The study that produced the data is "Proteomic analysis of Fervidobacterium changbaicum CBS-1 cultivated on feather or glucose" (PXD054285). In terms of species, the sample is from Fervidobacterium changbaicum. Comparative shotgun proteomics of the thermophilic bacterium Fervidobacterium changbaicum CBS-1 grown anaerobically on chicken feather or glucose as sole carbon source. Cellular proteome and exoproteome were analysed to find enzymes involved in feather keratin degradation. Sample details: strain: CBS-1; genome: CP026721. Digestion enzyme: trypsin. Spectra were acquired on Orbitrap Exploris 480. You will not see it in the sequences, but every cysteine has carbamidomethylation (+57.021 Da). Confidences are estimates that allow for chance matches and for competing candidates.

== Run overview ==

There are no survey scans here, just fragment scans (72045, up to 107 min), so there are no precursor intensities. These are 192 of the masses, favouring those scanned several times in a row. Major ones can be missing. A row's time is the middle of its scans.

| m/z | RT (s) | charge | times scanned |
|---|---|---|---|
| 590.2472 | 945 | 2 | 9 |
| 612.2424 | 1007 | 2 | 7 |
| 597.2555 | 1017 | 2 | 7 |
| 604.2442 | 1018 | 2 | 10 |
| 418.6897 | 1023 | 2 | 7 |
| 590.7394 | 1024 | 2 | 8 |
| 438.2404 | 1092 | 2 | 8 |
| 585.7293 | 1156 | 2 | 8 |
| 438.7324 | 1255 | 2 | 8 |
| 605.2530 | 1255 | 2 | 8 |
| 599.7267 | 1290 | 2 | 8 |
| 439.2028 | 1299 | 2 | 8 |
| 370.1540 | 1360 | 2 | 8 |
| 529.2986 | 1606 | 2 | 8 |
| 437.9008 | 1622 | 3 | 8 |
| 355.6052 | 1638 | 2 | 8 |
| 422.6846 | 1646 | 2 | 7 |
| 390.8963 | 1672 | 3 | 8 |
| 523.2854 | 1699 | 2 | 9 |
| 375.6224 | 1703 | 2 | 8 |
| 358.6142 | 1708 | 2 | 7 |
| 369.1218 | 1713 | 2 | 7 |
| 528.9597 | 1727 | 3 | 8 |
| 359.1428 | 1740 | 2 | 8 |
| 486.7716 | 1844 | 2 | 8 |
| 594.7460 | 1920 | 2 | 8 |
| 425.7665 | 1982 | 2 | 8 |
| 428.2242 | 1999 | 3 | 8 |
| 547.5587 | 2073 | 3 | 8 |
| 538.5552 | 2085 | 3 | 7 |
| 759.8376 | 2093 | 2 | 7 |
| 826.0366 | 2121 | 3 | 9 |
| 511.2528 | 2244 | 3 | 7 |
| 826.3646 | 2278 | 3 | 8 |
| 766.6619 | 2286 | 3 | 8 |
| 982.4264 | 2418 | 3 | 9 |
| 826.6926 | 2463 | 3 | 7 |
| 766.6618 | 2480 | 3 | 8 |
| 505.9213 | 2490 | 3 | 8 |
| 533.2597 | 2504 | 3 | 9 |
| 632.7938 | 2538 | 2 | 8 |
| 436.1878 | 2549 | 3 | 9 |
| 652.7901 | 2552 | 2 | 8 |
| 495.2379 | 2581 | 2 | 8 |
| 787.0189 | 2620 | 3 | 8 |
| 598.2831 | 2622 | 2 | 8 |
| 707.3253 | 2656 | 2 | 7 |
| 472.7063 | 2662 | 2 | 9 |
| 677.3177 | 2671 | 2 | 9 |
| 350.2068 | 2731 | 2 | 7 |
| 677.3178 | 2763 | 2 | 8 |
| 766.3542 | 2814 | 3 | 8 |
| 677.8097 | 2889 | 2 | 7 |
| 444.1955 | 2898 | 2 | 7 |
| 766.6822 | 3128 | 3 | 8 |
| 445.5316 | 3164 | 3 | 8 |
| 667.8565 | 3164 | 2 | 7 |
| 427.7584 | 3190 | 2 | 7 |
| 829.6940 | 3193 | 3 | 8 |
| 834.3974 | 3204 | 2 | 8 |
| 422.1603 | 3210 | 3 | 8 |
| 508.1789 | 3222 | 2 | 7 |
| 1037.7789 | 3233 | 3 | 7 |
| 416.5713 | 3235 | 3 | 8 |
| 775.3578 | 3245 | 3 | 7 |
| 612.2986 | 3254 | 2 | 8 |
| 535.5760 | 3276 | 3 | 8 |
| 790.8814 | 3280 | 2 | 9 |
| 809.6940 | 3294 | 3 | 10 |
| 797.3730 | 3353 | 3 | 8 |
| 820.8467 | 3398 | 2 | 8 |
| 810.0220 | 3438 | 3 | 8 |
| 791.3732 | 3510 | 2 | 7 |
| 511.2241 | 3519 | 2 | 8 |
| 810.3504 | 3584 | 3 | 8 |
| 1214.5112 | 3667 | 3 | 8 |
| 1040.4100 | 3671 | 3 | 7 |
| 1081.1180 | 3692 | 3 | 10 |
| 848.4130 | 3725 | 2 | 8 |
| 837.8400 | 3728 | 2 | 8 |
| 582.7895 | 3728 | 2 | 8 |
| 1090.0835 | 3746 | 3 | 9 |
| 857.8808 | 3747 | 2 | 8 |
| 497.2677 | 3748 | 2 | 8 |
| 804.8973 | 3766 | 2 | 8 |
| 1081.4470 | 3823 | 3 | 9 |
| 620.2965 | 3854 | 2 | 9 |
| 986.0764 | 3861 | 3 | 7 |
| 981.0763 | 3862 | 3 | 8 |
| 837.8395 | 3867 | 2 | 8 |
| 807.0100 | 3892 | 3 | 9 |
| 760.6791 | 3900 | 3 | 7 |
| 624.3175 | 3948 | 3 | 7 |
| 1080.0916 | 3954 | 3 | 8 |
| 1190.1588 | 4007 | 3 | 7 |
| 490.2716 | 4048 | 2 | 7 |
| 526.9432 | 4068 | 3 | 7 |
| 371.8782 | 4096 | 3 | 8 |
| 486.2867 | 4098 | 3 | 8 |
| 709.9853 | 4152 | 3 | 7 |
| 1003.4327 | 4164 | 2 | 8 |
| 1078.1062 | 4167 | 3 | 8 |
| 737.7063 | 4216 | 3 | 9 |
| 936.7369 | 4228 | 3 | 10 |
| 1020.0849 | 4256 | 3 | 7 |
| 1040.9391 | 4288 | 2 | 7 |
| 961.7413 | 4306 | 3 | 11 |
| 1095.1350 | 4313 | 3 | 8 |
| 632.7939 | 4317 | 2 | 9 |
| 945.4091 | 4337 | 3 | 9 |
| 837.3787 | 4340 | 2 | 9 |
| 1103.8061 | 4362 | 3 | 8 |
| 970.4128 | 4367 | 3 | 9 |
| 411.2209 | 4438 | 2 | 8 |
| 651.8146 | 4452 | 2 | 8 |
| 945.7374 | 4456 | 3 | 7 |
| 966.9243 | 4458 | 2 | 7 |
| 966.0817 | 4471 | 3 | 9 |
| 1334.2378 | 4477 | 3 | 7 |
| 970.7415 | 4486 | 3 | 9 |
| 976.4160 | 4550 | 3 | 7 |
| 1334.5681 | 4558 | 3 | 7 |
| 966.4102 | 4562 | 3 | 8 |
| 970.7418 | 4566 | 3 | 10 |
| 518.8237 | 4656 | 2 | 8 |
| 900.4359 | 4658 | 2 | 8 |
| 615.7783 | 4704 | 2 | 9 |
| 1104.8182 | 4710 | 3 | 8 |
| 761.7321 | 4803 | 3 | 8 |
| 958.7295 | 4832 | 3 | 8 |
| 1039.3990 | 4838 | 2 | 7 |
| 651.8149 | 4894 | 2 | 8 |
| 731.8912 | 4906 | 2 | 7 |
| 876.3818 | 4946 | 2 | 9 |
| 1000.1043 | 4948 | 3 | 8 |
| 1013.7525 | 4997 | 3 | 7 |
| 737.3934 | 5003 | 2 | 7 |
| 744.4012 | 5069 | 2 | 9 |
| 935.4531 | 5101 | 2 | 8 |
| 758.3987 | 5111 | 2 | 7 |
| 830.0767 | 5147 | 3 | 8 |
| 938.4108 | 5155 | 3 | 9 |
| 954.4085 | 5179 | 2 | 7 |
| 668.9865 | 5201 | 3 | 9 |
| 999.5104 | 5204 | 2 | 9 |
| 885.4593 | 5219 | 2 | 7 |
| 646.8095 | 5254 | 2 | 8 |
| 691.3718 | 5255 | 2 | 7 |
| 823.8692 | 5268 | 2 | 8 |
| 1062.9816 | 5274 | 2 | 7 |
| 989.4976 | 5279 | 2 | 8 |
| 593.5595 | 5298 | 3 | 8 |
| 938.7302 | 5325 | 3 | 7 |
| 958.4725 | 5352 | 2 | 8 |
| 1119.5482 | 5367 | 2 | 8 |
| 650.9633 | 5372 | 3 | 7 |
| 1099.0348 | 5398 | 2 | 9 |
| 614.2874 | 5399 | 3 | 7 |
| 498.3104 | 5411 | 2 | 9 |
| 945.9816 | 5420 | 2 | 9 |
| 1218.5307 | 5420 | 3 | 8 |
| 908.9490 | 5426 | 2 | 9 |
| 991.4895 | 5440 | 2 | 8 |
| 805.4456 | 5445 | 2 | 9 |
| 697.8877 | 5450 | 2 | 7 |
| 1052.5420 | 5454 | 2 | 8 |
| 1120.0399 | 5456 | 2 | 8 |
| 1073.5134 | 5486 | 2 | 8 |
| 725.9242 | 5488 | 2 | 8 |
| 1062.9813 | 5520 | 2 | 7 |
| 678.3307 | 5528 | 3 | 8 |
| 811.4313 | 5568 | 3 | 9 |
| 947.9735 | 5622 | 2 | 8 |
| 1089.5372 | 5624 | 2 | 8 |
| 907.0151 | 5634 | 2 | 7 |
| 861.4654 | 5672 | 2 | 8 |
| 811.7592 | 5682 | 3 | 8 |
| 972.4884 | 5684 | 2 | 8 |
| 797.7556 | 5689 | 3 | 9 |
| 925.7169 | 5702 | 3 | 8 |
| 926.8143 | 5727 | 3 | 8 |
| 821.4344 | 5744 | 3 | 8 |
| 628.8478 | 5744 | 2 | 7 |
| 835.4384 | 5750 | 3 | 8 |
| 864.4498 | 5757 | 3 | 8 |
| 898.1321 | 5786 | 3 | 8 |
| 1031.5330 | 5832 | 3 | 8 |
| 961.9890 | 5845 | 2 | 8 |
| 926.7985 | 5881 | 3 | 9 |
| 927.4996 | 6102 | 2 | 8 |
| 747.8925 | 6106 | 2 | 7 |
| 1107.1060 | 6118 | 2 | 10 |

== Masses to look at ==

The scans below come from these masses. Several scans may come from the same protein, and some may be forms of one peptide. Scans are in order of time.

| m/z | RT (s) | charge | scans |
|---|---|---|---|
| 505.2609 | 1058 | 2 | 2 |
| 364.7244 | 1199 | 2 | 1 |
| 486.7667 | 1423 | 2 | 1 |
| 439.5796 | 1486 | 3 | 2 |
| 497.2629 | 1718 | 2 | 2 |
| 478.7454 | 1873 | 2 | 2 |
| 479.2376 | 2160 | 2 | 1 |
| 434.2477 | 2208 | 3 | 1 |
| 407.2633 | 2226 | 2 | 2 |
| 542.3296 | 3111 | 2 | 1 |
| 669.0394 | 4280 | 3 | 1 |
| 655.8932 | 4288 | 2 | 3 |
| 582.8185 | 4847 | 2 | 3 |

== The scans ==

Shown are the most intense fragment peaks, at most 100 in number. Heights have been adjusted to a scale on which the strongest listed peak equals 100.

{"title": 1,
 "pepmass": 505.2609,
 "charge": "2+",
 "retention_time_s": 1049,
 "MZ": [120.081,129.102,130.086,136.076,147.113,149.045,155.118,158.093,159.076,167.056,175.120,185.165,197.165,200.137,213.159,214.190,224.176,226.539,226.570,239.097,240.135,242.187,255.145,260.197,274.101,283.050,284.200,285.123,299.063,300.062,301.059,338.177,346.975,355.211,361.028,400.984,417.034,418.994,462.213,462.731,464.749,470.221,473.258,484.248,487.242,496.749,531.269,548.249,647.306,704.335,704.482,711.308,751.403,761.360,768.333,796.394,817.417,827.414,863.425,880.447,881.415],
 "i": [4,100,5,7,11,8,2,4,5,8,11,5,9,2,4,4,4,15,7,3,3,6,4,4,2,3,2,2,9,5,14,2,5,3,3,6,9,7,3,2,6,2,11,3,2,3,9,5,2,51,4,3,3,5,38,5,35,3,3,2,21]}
Fragment assignments:
136.076,immonium Y
158.093,y1-17
175.120,y1
214.190,a2
224.176,b2-18
242.187,b2
255.145,y2-17
355.211,y3-64
473.258,precursor-64^2
484.248,y4-64
496.749,precursor-17^2
548.249,y4
704.335,y6-64
711.308,y5
768.333,y6
817.417,y7-64
881.415,y7
Possible peptides:
1. KLGYEM(+15.99)PR	99%

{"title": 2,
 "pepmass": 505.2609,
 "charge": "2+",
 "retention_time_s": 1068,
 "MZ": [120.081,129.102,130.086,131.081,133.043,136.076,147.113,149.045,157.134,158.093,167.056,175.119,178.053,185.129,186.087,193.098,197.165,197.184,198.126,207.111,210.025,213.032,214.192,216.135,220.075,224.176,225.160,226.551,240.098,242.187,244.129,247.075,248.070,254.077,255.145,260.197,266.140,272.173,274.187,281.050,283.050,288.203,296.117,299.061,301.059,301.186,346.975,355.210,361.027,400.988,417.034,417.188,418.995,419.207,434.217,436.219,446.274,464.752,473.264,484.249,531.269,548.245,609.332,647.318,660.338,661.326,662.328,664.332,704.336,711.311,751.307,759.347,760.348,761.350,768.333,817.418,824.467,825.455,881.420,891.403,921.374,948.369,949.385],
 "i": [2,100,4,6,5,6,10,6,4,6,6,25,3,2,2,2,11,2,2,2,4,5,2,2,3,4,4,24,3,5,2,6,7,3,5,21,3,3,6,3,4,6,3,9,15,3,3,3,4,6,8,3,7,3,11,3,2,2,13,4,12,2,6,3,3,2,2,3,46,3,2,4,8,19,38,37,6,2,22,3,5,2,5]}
Same precursor as scan 1 and at about the same time. The peaks in common include scan 1's b2, y1, y4, y5, y6 and y7.
Fragment assignments:
136.076,immonium Y
158.093,y1-17
175.119,y1
214.192,a2
224.176,b2-18
225.160,b2-17
242.187,b2
255.145,y2-17
272.173,y2
355.210,y3-64
419.207,y3
473.264,precursor-64^2
484.249,y4-64
548.245,y4
647.318,y5-64
704.336,y6-64
711.311,y5
751.307,y6-17
768.333,y6
817.418,y7-64
881.420,y7
Possible peptides:
1. KLGYEM(+15.99)PR	99%

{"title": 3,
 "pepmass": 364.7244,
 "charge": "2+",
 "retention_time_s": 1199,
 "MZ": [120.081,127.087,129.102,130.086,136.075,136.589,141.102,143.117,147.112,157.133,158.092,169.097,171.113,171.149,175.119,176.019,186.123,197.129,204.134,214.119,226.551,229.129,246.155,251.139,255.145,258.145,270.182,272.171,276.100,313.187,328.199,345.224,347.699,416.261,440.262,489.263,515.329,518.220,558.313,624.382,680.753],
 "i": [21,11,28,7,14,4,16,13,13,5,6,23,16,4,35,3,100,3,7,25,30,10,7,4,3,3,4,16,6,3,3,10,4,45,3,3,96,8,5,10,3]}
Fragment assignments:
143.117,int(VA-28)
158.092,y1-17
171.113,int(VA)
175.119,y1
186.123,a2
214.119,b2
229.129,y2-17
246.155,y2
270.182,int(VVA)
313.187,b3
328.199,y3-17
345.224,y3
416.261,y4
515.329,y5
Possible peptides:
1. NVVAVAR	98%

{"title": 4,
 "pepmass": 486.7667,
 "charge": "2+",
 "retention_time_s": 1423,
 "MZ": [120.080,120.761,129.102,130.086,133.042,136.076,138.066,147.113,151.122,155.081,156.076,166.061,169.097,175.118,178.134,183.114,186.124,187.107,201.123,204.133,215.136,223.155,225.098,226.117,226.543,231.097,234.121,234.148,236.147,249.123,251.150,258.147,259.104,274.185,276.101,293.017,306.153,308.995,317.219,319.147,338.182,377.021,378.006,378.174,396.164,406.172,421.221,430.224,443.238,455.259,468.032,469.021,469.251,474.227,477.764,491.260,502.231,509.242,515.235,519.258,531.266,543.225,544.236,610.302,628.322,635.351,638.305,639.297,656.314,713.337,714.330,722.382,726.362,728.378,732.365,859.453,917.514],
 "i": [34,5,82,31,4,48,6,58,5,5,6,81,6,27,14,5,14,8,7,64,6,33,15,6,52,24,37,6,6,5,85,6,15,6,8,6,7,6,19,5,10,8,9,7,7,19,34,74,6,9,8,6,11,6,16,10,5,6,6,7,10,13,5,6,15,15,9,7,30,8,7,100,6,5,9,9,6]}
Fragment assignments:
120.080,immonium F
129.102,y1-18
130.086,y1-17
147.113,y1
186.124,y2-18
187.107,y2-17
204.133,y2
223.155,a2
225.098,int(HS)
251.150,b2
259.104,int(SGN)
317.219,y3
338.182,b3
396.164,int(HSGN)
406.172,int(SGNF)
421.221,y8-18^2
430.224,y8^2
477.764,precursor-18^2
509.242,b5
628.322,a6
635.351,y6
638.305,b6-18
656.314,b6
722.382,y7
Possible peptides:
1. IHSGNFLGK	99%

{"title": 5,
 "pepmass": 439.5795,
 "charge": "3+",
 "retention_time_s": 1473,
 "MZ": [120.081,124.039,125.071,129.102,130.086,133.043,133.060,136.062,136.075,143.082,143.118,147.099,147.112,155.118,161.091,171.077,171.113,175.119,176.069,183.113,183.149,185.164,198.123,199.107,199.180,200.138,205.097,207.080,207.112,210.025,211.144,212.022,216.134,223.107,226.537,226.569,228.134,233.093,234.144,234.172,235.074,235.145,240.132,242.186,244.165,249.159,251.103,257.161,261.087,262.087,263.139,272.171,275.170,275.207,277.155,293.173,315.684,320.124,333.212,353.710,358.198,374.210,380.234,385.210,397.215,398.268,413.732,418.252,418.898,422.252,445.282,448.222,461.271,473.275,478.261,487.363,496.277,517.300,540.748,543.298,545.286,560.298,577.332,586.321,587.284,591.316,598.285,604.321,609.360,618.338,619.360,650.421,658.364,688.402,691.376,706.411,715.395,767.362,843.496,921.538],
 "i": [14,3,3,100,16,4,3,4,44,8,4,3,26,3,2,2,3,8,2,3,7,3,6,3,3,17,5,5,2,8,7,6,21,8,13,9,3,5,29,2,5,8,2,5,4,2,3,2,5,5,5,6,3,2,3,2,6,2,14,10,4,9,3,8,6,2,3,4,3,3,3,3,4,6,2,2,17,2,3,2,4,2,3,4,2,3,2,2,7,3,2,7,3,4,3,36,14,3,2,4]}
Fragment assignments:
129.102,y1-18
130.086,y1-17
147.112,y1
257.161,y2-18
262.087,b3
275.170,y2
358.198,y6^2
413.732,y7-17^2
422.252,y7^2
517.300,y4
618.338,y5
715.395,y6
843.496,y7
Possible peptides:
1. GGM(+15.99)VIKPTLEQK	75%

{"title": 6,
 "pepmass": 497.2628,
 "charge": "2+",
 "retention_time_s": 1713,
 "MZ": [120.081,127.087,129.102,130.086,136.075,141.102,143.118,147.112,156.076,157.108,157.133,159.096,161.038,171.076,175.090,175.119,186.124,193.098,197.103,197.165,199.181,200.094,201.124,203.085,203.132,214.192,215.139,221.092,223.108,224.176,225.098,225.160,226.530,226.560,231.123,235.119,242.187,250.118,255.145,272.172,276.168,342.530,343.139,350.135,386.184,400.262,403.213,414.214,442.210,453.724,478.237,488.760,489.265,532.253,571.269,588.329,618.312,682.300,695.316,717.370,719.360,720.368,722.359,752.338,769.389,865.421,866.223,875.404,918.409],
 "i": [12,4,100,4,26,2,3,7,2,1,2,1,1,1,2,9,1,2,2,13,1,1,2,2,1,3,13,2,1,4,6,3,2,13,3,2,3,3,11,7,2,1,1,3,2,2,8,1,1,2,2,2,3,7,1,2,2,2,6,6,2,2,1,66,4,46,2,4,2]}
Relative to scan 1, the neutral mass is about 16.00 Da lighter. Shared peaks include scan 1's b2 and y1. Moved by the same mass: scan 1's y4 to 532.253, y5 to 695.316, y6 to 752.338, y7 to 865.421.
Fragment assignments:
136.075,immonium Y
157.108,y1-18
175.119,y1
193.098,int(GY-28)
214.192,a2
221.092,int(GY)
224.176,b2-18
225.160,b2-17
242.187,b2
255.145,y2-17
272.172,y2
350.135,int(GYE)
386.184,y3-17
403.213,y3
532.253,y4
695.316,y5
722.359,b6
752.338,y6
865.421,y7
Possible peptides:
1. KLGYEMPR	99%

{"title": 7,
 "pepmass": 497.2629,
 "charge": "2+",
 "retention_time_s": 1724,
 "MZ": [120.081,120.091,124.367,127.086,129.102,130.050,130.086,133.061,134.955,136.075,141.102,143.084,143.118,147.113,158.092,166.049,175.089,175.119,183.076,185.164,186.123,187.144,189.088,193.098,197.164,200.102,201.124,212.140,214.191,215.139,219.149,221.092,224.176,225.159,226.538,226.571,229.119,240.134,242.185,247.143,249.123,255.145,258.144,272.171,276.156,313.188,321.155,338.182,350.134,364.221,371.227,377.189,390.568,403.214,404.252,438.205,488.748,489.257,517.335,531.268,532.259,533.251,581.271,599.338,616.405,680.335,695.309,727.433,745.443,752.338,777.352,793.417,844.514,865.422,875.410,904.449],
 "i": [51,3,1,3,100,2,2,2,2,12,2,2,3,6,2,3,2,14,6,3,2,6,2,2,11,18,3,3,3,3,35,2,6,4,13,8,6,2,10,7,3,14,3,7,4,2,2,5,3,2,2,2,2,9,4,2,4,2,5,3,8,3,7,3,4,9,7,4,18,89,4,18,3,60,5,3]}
The same precursor as scan 6 and at about the same time. The peaks in common include that scan's b2, y1, y2, y3, y4, y5, y6 and y7.
Fragment assignments:
136.075,immonium Y
158.092,y1-17
175.119,y1
214.191,a2
224.176,b2-18
225.159,b2-17
242.185,b2
255.145,y2-17
272.171,y2
350.134,int(GYE)
403.214,y3
488.748,precursor-17^2
532.259,y4
695.309,y5
752.338,y6
865.422,y7
Possible peptides:
1. KLGYEMPR	99%

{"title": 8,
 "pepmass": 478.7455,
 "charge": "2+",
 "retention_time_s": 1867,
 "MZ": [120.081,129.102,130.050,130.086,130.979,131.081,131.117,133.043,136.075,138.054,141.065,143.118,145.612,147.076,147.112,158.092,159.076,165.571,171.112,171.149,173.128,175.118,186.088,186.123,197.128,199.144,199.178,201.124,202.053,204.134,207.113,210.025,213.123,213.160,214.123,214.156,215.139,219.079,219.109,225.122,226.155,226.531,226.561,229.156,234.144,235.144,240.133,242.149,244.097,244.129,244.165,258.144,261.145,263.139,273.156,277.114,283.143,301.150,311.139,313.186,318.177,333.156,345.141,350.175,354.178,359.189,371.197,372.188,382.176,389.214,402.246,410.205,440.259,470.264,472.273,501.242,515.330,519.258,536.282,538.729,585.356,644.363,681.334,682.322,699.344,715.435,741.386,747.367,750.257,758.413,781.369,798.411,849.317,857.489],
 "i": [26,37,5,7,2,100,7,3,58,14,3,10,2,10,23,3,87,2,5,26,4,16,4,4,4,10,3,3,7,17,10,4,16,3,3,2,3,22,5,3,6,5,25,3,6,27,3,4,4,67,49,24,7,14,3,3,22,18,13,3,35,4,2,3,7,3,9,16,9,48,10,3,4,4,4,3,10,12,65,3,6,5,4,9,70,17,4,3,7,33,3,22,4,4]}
Fragment assignments:
120.081,immonium F
129.102,y1-18
130.086,y1-17
131.081,a2
136.075,immonium Y
141.065,b2-18
143.118,int(AV-28)
147.112,y1
158.092,int(AN-28)
159.076,b2
171.112,int(AV)
186.088,int(AN)
186.123,y2-18
204.134,y2
235.144,int(VY-28)
240.133,b3-18
258.144,b3
263.139,int(VY)
283.143,int(YF-28)
301.150,y3-17
311.139,int(YF)
318.177,y3
333.156,int(FAN)
350.175,y6^2
372.188,y4-17
382.176,int(YFA)
389.214,y4
410.205,int(VYF)
519.258,y5-17
536.282,y5
682.322,y6-17
699.344,y6
798.411,y7
Possible peptides:
1. SAVYFANGK	99%
Probably mixed in: CKDCGEVILDPK/3 at m/z 478.56, with y2 244.165, y3 359.189, y4 472.273, y5 585.356, b6 750.257, b7 849.317

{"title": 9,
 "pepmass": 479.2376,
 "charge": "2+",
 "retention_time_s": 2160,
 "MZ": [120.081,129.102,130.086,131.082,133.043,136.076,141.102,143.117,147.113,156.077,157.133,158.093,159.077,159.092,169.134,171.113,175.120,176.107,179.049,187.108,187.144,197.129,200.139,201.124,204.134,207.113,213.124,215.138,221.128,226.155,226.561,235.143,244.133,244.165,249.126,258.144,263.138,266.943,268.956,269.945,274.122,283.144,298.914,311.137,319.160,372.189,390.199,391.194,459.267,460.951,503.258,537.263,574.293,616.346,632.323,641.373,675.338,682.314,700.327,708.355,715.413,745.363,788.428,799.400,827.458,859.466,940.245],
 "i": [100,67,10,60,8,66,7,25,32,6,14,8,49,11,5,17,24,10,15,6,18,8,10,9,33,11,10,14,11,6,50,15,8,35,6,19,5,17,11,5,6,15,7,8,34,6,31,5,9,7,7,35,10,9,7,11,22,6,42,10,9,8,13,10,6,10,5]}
Relative to scan 8, the neutral mass is about 0.98 Da heavier. Shared peaks include scan 8's b2, b3, y1 and y2. Moved by the same mass: scan 8's y3 to 319.160, y4 to 390.199, y5 to 537.263, y6 to 700.327, y7 to 799.400.
Fragment assignments:
120.081,immonium F
129.102,y1-18
130.086,y1-17
131.082,a2
136.076,immonium Y
143.117,int(AV-28)
147.113,y1
159.077,b2
171.113,int(AV)
187.108,y2-17
204.134,y2
235.143,int(VY-28)
258.144,b3
263.138,int(VY)
283.144,int(YF-28)
311.137,int(YF)
319.160,y3
372.189,y4-18
390.199,y4
537.263,y5
700.327,y6
799.400,y7
Possible peptides:
1. SAVYFAN(+0.98)GK	99%

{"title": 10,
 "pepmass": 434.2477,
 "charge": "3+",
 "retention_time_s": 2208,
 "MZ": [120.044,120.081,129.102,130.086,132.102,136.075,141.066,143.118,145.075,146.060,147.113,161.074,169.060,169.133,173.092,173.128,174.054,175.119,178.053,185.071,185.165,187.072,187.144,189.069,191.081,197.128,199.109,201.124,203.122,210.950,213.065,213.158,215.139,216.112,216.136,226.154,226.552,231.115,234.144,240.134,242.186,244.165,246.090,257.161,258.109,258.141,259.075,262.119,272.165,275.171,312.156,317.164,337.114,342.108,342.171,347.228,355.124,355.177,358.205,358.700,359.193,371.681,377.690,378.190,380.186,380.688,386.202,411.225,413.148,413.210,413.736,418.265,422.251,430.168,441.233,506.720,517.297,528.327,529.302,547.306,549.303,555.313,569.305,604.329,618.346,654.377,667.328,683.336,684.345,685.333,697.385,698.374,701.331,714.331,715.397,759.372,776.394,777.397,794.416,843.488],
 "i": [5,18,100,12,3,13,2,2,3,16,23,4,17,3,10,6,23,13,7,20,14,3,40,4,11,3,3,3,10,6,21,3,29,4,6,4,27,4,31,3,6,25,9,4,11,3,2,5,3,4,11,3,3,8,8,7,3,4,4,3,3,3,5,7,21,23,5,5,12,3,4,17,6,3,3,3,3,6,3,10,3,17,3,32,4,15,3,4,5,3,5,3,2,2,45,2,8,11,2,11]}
Fragment assignments:
129.102,y1-18
130.086,y1-17
147.113,y1
246.090,b3
257.161,y2-18
258.141,y2-17
275.171,y2
358.205,y6^2
386.202,y3-18
413.736,y7-17^2
422.251,y7^2
517.297,y4
528.327,y9^2
569.305,b6-17
618.346,y5
697.385,y6-18
698.374,y6-17
715.397,y6
843.488,y7
Possible peptides:
1. GGMVIKPTLEQK	99%

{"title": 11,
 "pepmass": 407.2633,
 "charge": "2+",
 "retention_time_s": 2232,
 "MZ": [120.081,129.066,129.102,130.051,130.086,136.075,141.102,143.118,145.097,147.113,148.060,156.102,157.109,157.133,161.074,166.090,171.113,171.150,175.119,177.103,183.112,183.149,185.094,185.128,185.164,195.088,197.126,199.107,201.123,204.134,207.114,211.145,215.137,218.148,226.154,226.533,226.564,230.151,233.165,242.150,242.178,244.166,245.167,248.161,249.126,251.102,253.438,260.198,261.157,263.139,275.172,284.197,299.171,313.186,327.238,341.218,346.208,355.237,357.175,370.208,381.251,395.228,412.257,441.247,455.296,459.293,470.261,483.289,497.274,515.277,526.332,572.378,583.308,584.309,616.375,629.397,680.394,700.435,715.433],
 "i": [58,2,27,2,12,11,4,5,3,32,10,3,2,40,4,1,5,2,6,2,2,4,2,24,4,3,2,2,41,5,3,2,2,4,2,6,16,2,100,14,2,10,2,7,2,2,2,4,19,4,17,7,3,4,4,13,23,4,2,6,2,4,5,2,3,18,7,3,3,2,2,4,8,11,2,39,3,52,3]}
Fragment assignments:
129.066,int(AG)
129.102,y1-18
130.086,y1-17
143.118,int(GI-28)
147.113,y1
157.133,a2
171.113,int(GI)
185.128,b2
201.123,y2-17
218.148,y2
230.151,y5^2
242.150,b3
275.172,y3
284.197,int(GII)
313.186,int(IAGA)
327.238,a4
346.208,y4
355.237,b4
459.293,y5
572.378,y6
629.397,y7
700.435,y8
Possible peptides:
1. IAGIIAGAK	99%

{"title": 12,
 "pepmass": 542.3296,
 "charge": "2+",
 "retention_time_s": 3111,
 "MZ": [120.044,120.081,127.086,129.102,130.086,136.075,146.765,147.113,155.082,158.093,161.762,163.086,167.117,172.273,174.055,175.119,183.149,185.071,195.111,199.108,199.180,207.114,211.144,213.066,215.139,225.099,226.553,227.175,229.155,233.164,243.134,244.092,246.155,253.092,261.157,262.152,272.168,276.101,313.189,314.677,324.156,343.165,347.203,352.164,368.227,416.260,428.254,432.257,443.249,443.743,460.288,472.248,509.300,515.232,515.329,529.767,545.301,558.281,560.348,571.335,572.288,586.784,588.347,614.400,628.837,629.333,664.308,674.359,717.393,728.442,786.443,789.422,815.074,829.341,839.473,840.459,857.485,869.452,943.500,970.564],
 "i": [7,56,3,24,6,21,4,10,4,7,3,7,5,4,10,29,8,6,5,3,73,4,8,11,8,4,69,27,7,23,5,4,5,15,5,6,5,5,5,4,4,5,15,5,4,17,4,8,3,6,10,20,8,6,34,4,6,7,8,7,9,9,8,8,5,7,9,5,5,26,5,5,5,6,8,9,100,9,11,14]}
Relative to scan 3, the neutral mass is about 355.21 Da heavier. Recurring here: that scan's y1, y2, y4 and y5.
Fragment assignments:
158.093,y1-17
175.119,y1
199.180,a2
227.175,b2
246.155,y2
313.189,int(NVV)
416.260,y4
515.329,y5
614.400,y6
728.442,y7
839.473,y8-18
840.459,y8-17
857.485,y8
970.564,y9
Possible peptides:
1. IIENVVAVAR	99%

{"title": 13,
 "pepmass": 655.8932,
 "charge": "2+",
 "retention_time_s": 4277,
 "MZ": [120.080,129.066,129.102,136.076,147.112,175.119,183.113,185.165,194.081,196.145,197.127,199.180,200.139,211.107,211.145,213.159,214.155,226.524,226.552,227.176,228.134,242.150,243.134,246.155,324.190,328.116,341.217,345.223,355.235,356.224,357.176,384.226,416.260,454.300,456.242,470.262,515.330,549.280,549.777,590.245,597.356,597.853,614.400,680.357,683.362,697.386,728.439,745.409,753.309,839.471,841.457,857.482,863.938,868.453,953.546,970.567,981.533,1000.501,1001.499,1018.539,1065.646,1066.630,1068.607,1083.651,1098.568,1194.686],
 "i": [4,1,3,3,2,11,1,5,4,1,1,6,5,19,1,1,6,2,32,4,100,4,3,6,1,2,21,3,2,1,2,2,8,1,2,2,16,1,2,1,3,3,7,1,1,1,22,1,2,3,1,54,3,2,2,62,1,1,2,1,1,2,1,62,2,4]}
Against scan 12, this peptide measures about 227.13 Da heavier. Shared peaks include scan 12's y1, y2, y4, y5, y6, y7, y8 and y9. Shifted by that mass: scan 12's b2 to 454.300 (b4 here).
Fragment assignments:
175.119,y1
199.180,int(II-28)
200.139,a2
211.107,b2-17
214.155,int(QI-28)
227.176,int(II)
228.134,b2
242.150,int(QI)
243.134,int(IE)
246.155,y2
324.190,b3-17
341.217,b3
345.223,y3
355.235,int(QII)
357.176,int(IEN)
384.226,int(NVVA)
416.260,y4
454.300,b4
456.242,int(IENV)
470.262,int(IIEN)
515.330,y5
597.356,y11-18^2
597.853,y11-18^2 M+1
614.400,y6
680.357,b6-17
697.386,b6
728.439,y7
839.471,y8-18
857.482,y8
953.546,y9-17
970.567,y9
1066.630,y10-17
1083.651,y10
1194.686,y11-17
Possible peptides:
1. VQIIENVVAVAR	99%

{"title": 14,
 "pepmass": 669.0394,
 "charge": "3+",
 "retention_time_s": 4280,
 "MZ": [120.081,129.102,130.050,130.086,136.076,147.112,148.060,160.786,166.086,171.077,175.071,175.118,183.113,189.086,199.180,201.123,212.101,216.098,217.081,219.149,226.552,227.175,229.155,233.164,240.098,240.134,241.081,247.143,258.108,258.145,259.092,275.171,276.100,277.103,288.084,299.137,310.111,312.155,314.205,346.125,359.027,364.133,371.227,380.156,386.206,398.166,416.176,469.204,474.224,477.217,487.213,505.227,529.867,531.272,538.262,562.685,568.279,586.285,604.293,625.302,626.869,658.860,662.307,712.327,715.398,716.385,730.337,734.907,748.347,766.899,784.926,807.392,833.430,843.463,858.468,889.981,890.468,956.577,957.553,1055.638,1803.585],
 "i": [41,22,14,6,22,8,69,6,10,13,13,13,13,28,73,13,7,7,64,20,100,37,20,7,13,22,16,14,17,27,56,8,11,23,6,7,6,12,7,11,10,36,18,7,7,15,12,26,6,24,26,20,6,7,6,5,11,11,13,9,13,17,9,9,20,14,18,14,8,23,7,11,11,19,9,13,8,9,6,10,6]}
Against scan 10, the neutral mass is about 704.38 Da heavier. Shared peaks include that scan's y1, y2 and y6.
Fragment assignments:
120.081,immonium F
129.102,y1-18
130.086,y1-17
147.112,y1
199.180,a2
227.175,b2
258.145,y2-17
275.171,y2
386.206,y3-18
626.869,y12-64^2
658.860,y12^2
715.398,y6
716.385,y13^2
734.907,y14-64^2
766.899,y14^2
889.981,y16^2
956.577,y8
1055.638,y9
Possible peptides:
1. LIFVTDGGM(+15.99)VIKPTLEQK	99%

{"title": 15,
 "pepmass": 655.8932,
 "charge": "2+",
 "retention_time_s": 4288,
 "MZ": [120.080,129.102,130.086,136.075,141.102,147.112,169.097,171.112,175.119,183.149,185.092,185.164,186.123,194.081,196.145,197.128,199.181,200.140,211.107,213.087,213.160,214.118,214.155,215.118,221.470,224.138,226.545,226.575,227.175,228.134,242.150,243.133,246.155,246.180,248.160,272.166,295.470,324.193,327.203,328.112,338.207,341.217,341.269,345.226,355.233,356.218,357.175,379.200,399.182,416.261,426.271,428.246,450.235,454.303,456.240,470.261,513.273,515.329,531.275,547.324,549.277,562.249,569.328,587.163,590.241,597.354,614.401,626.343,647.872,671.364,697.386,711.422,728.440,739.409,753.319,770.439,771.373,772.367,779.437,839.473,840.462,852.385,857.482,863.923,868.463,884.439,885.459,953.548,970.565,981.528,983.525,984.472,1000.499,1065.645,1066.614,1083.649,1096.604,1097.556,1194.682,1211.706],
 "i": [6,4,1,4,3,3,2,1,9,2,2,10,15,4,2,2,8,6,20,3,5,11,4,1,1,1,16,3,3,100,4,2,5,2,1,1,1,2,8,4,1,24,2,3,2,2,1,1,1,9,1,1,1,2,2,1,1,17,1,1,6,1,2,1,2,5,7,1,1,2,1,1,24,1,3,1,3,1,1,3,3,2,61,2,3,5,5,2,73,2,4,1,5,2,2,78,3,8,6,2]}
Same precursor as scan 13 and at about the same time. The peaks in common include scan 13's y3, y4, y5, y6, y7, y8, y9 and y10.
Fragment assignments:
171.112,int(VA)
175.119,y1
186.123,int(NV-28)
199.181,int(II-28)
200.140,a2
211.107,b2-17
214.118,int(NV)
214.155,int(QI-28)
227.175,int(II)
228.134,b2
242.150,int(QI)
243.133,int(IE)
246.155,y2
324.193,b3-17
338.207,int(IIE-18)
341.217,b3
345.226,y3
355.233,int(QII)
356.218,int(IIE)
357.175,int(IEN)
416.261,y4
454.303,b4
470.261,int(IIEN)
515.329,y5
597.354,y11-18^2
614.401,y6
697.386,b6
728.440,y7
839.473,y8-18
840.462,y8-17
857.482,y8
953.548,y9-17
970.565,y9
1066.614,y10-17
1083.649,y10
1194.682,y11-17
1211.706,y11
Possible peptides:
1. VQIIENVVAVAR	99%

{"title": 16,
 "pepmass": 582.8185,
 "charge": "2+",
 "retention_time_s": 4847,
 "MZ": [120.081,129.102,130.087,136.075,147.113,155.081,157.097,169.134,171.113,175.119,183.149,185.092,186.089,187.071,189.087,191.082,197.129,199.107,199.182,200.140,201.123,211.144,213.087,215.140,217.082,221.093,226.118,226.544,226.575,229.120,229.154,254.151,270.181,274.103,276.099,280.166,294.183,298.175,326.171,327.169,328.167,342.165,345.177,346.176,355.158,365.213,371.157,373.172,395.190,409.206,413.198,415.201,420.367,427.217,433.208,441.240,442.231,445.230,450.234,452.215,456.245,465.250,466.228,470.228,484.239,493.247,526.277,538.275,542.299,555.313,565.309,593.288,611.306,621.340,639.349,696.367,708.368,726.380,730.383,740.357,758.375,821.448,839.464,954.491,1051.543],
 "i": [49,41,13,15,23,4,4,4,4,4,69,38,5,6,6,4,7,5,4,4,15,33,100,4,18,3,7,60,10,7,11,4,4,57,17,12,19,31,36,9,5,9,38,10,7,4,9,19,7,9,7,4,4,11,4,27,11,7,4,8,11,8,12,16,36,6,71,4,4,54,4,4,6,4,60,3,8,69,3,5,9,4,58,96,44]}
Fragment assignments:
120.081,immonium F
129.102,y1-18
130.087,y1-17
147.113,y1
157.097,int(SP-28)
171.113,int(PT-28)
183.149,a2
185.092,int(SP)
199.107,int(PT)
201.123,int(IS)
211.144,b2
213.087,int(PD)
229.120,int(DI)
294.183,y2
298.175,a3
326.171,b3
328.167,int(PTF-18)
346.176,int(PTF)
433.208,int(SPTF)
493.247,int(PTFF)
542.299,y4
611.306,int(PDISPT)
621.340,y5-18
639.349,y5
708.368,y6-18
726.380,y6
821.448,y7-18
839.464,y7
954.491,y8
1051.543,y9
Possible peptides:
1. IPDISPTFFK	99%

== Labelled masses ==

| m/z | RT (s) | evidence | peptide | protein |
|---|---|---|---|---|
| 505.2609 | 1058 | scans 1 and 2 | KLGYEM(+15.99)PR | Phosphate butyryltransferase (A0ABX5QTS6) |
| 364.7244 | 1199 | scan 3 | NVVAVAR | Phosphate butyryltransferase (A0ABX5QTS6) |
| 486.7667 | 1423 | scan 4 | IHSGNFLGK | Phosphate butyryltransferase (A0ABX5QTS6) |
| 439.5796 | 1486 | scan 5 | GGM(+15.99)VIKPTLEQK (uncertain) | Phosphate butyryltransferase (A0ABX5QTS6), if the peptide is right |
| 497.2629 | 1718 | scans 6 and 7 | KLGYEMPR | Phosphate butyryltransferase (A0ABX5QTS6) |
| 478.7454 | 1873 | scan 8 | SAVYFANGK | Phosphate butyryltransferase (A0ABX5QTS6) |
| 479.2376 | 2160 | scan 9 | SAVYFAN(+0.98)GK | Phosphate butyryltransferase (A0ABX5QTS6) |
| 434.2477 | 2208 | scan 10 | GGMVIKPTLEQK | Phosphate butyryltransferase (A0ABX5QTS6) |
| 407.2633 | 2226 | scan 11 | IAGIIAGAK | Phosphate butyryltransferase (A0ABX5QTS6) |
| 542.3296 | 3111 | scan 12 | IIENVVAVAR | Phosphate butyryltransferase (A0ABX5QTS6) |
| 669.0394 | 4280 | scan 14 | LIFVTDGGM(+15.99)VIKPTLEQK | Phosphate butyryltransferase (A0ABX5QTS6) |
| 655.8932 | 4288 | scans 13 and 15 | VQIIENVVAVAR | Phosphate butyryltransferase (A0ABX5QTS6) |
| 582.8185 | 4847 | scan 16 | IPDISPTFFK | - |

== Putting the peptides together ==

- Scans 1, 2, 3, 4, 6, 7, 8, 9, 10, 11, 12, 13, 14 and 15: 9 peptides of Phosphate butyryltransferase (CBS1_07980, A0ABX5QTS6). These scans cover residues 131-168 and 241-267 of its 293 residues. Scan 5 may belong here too.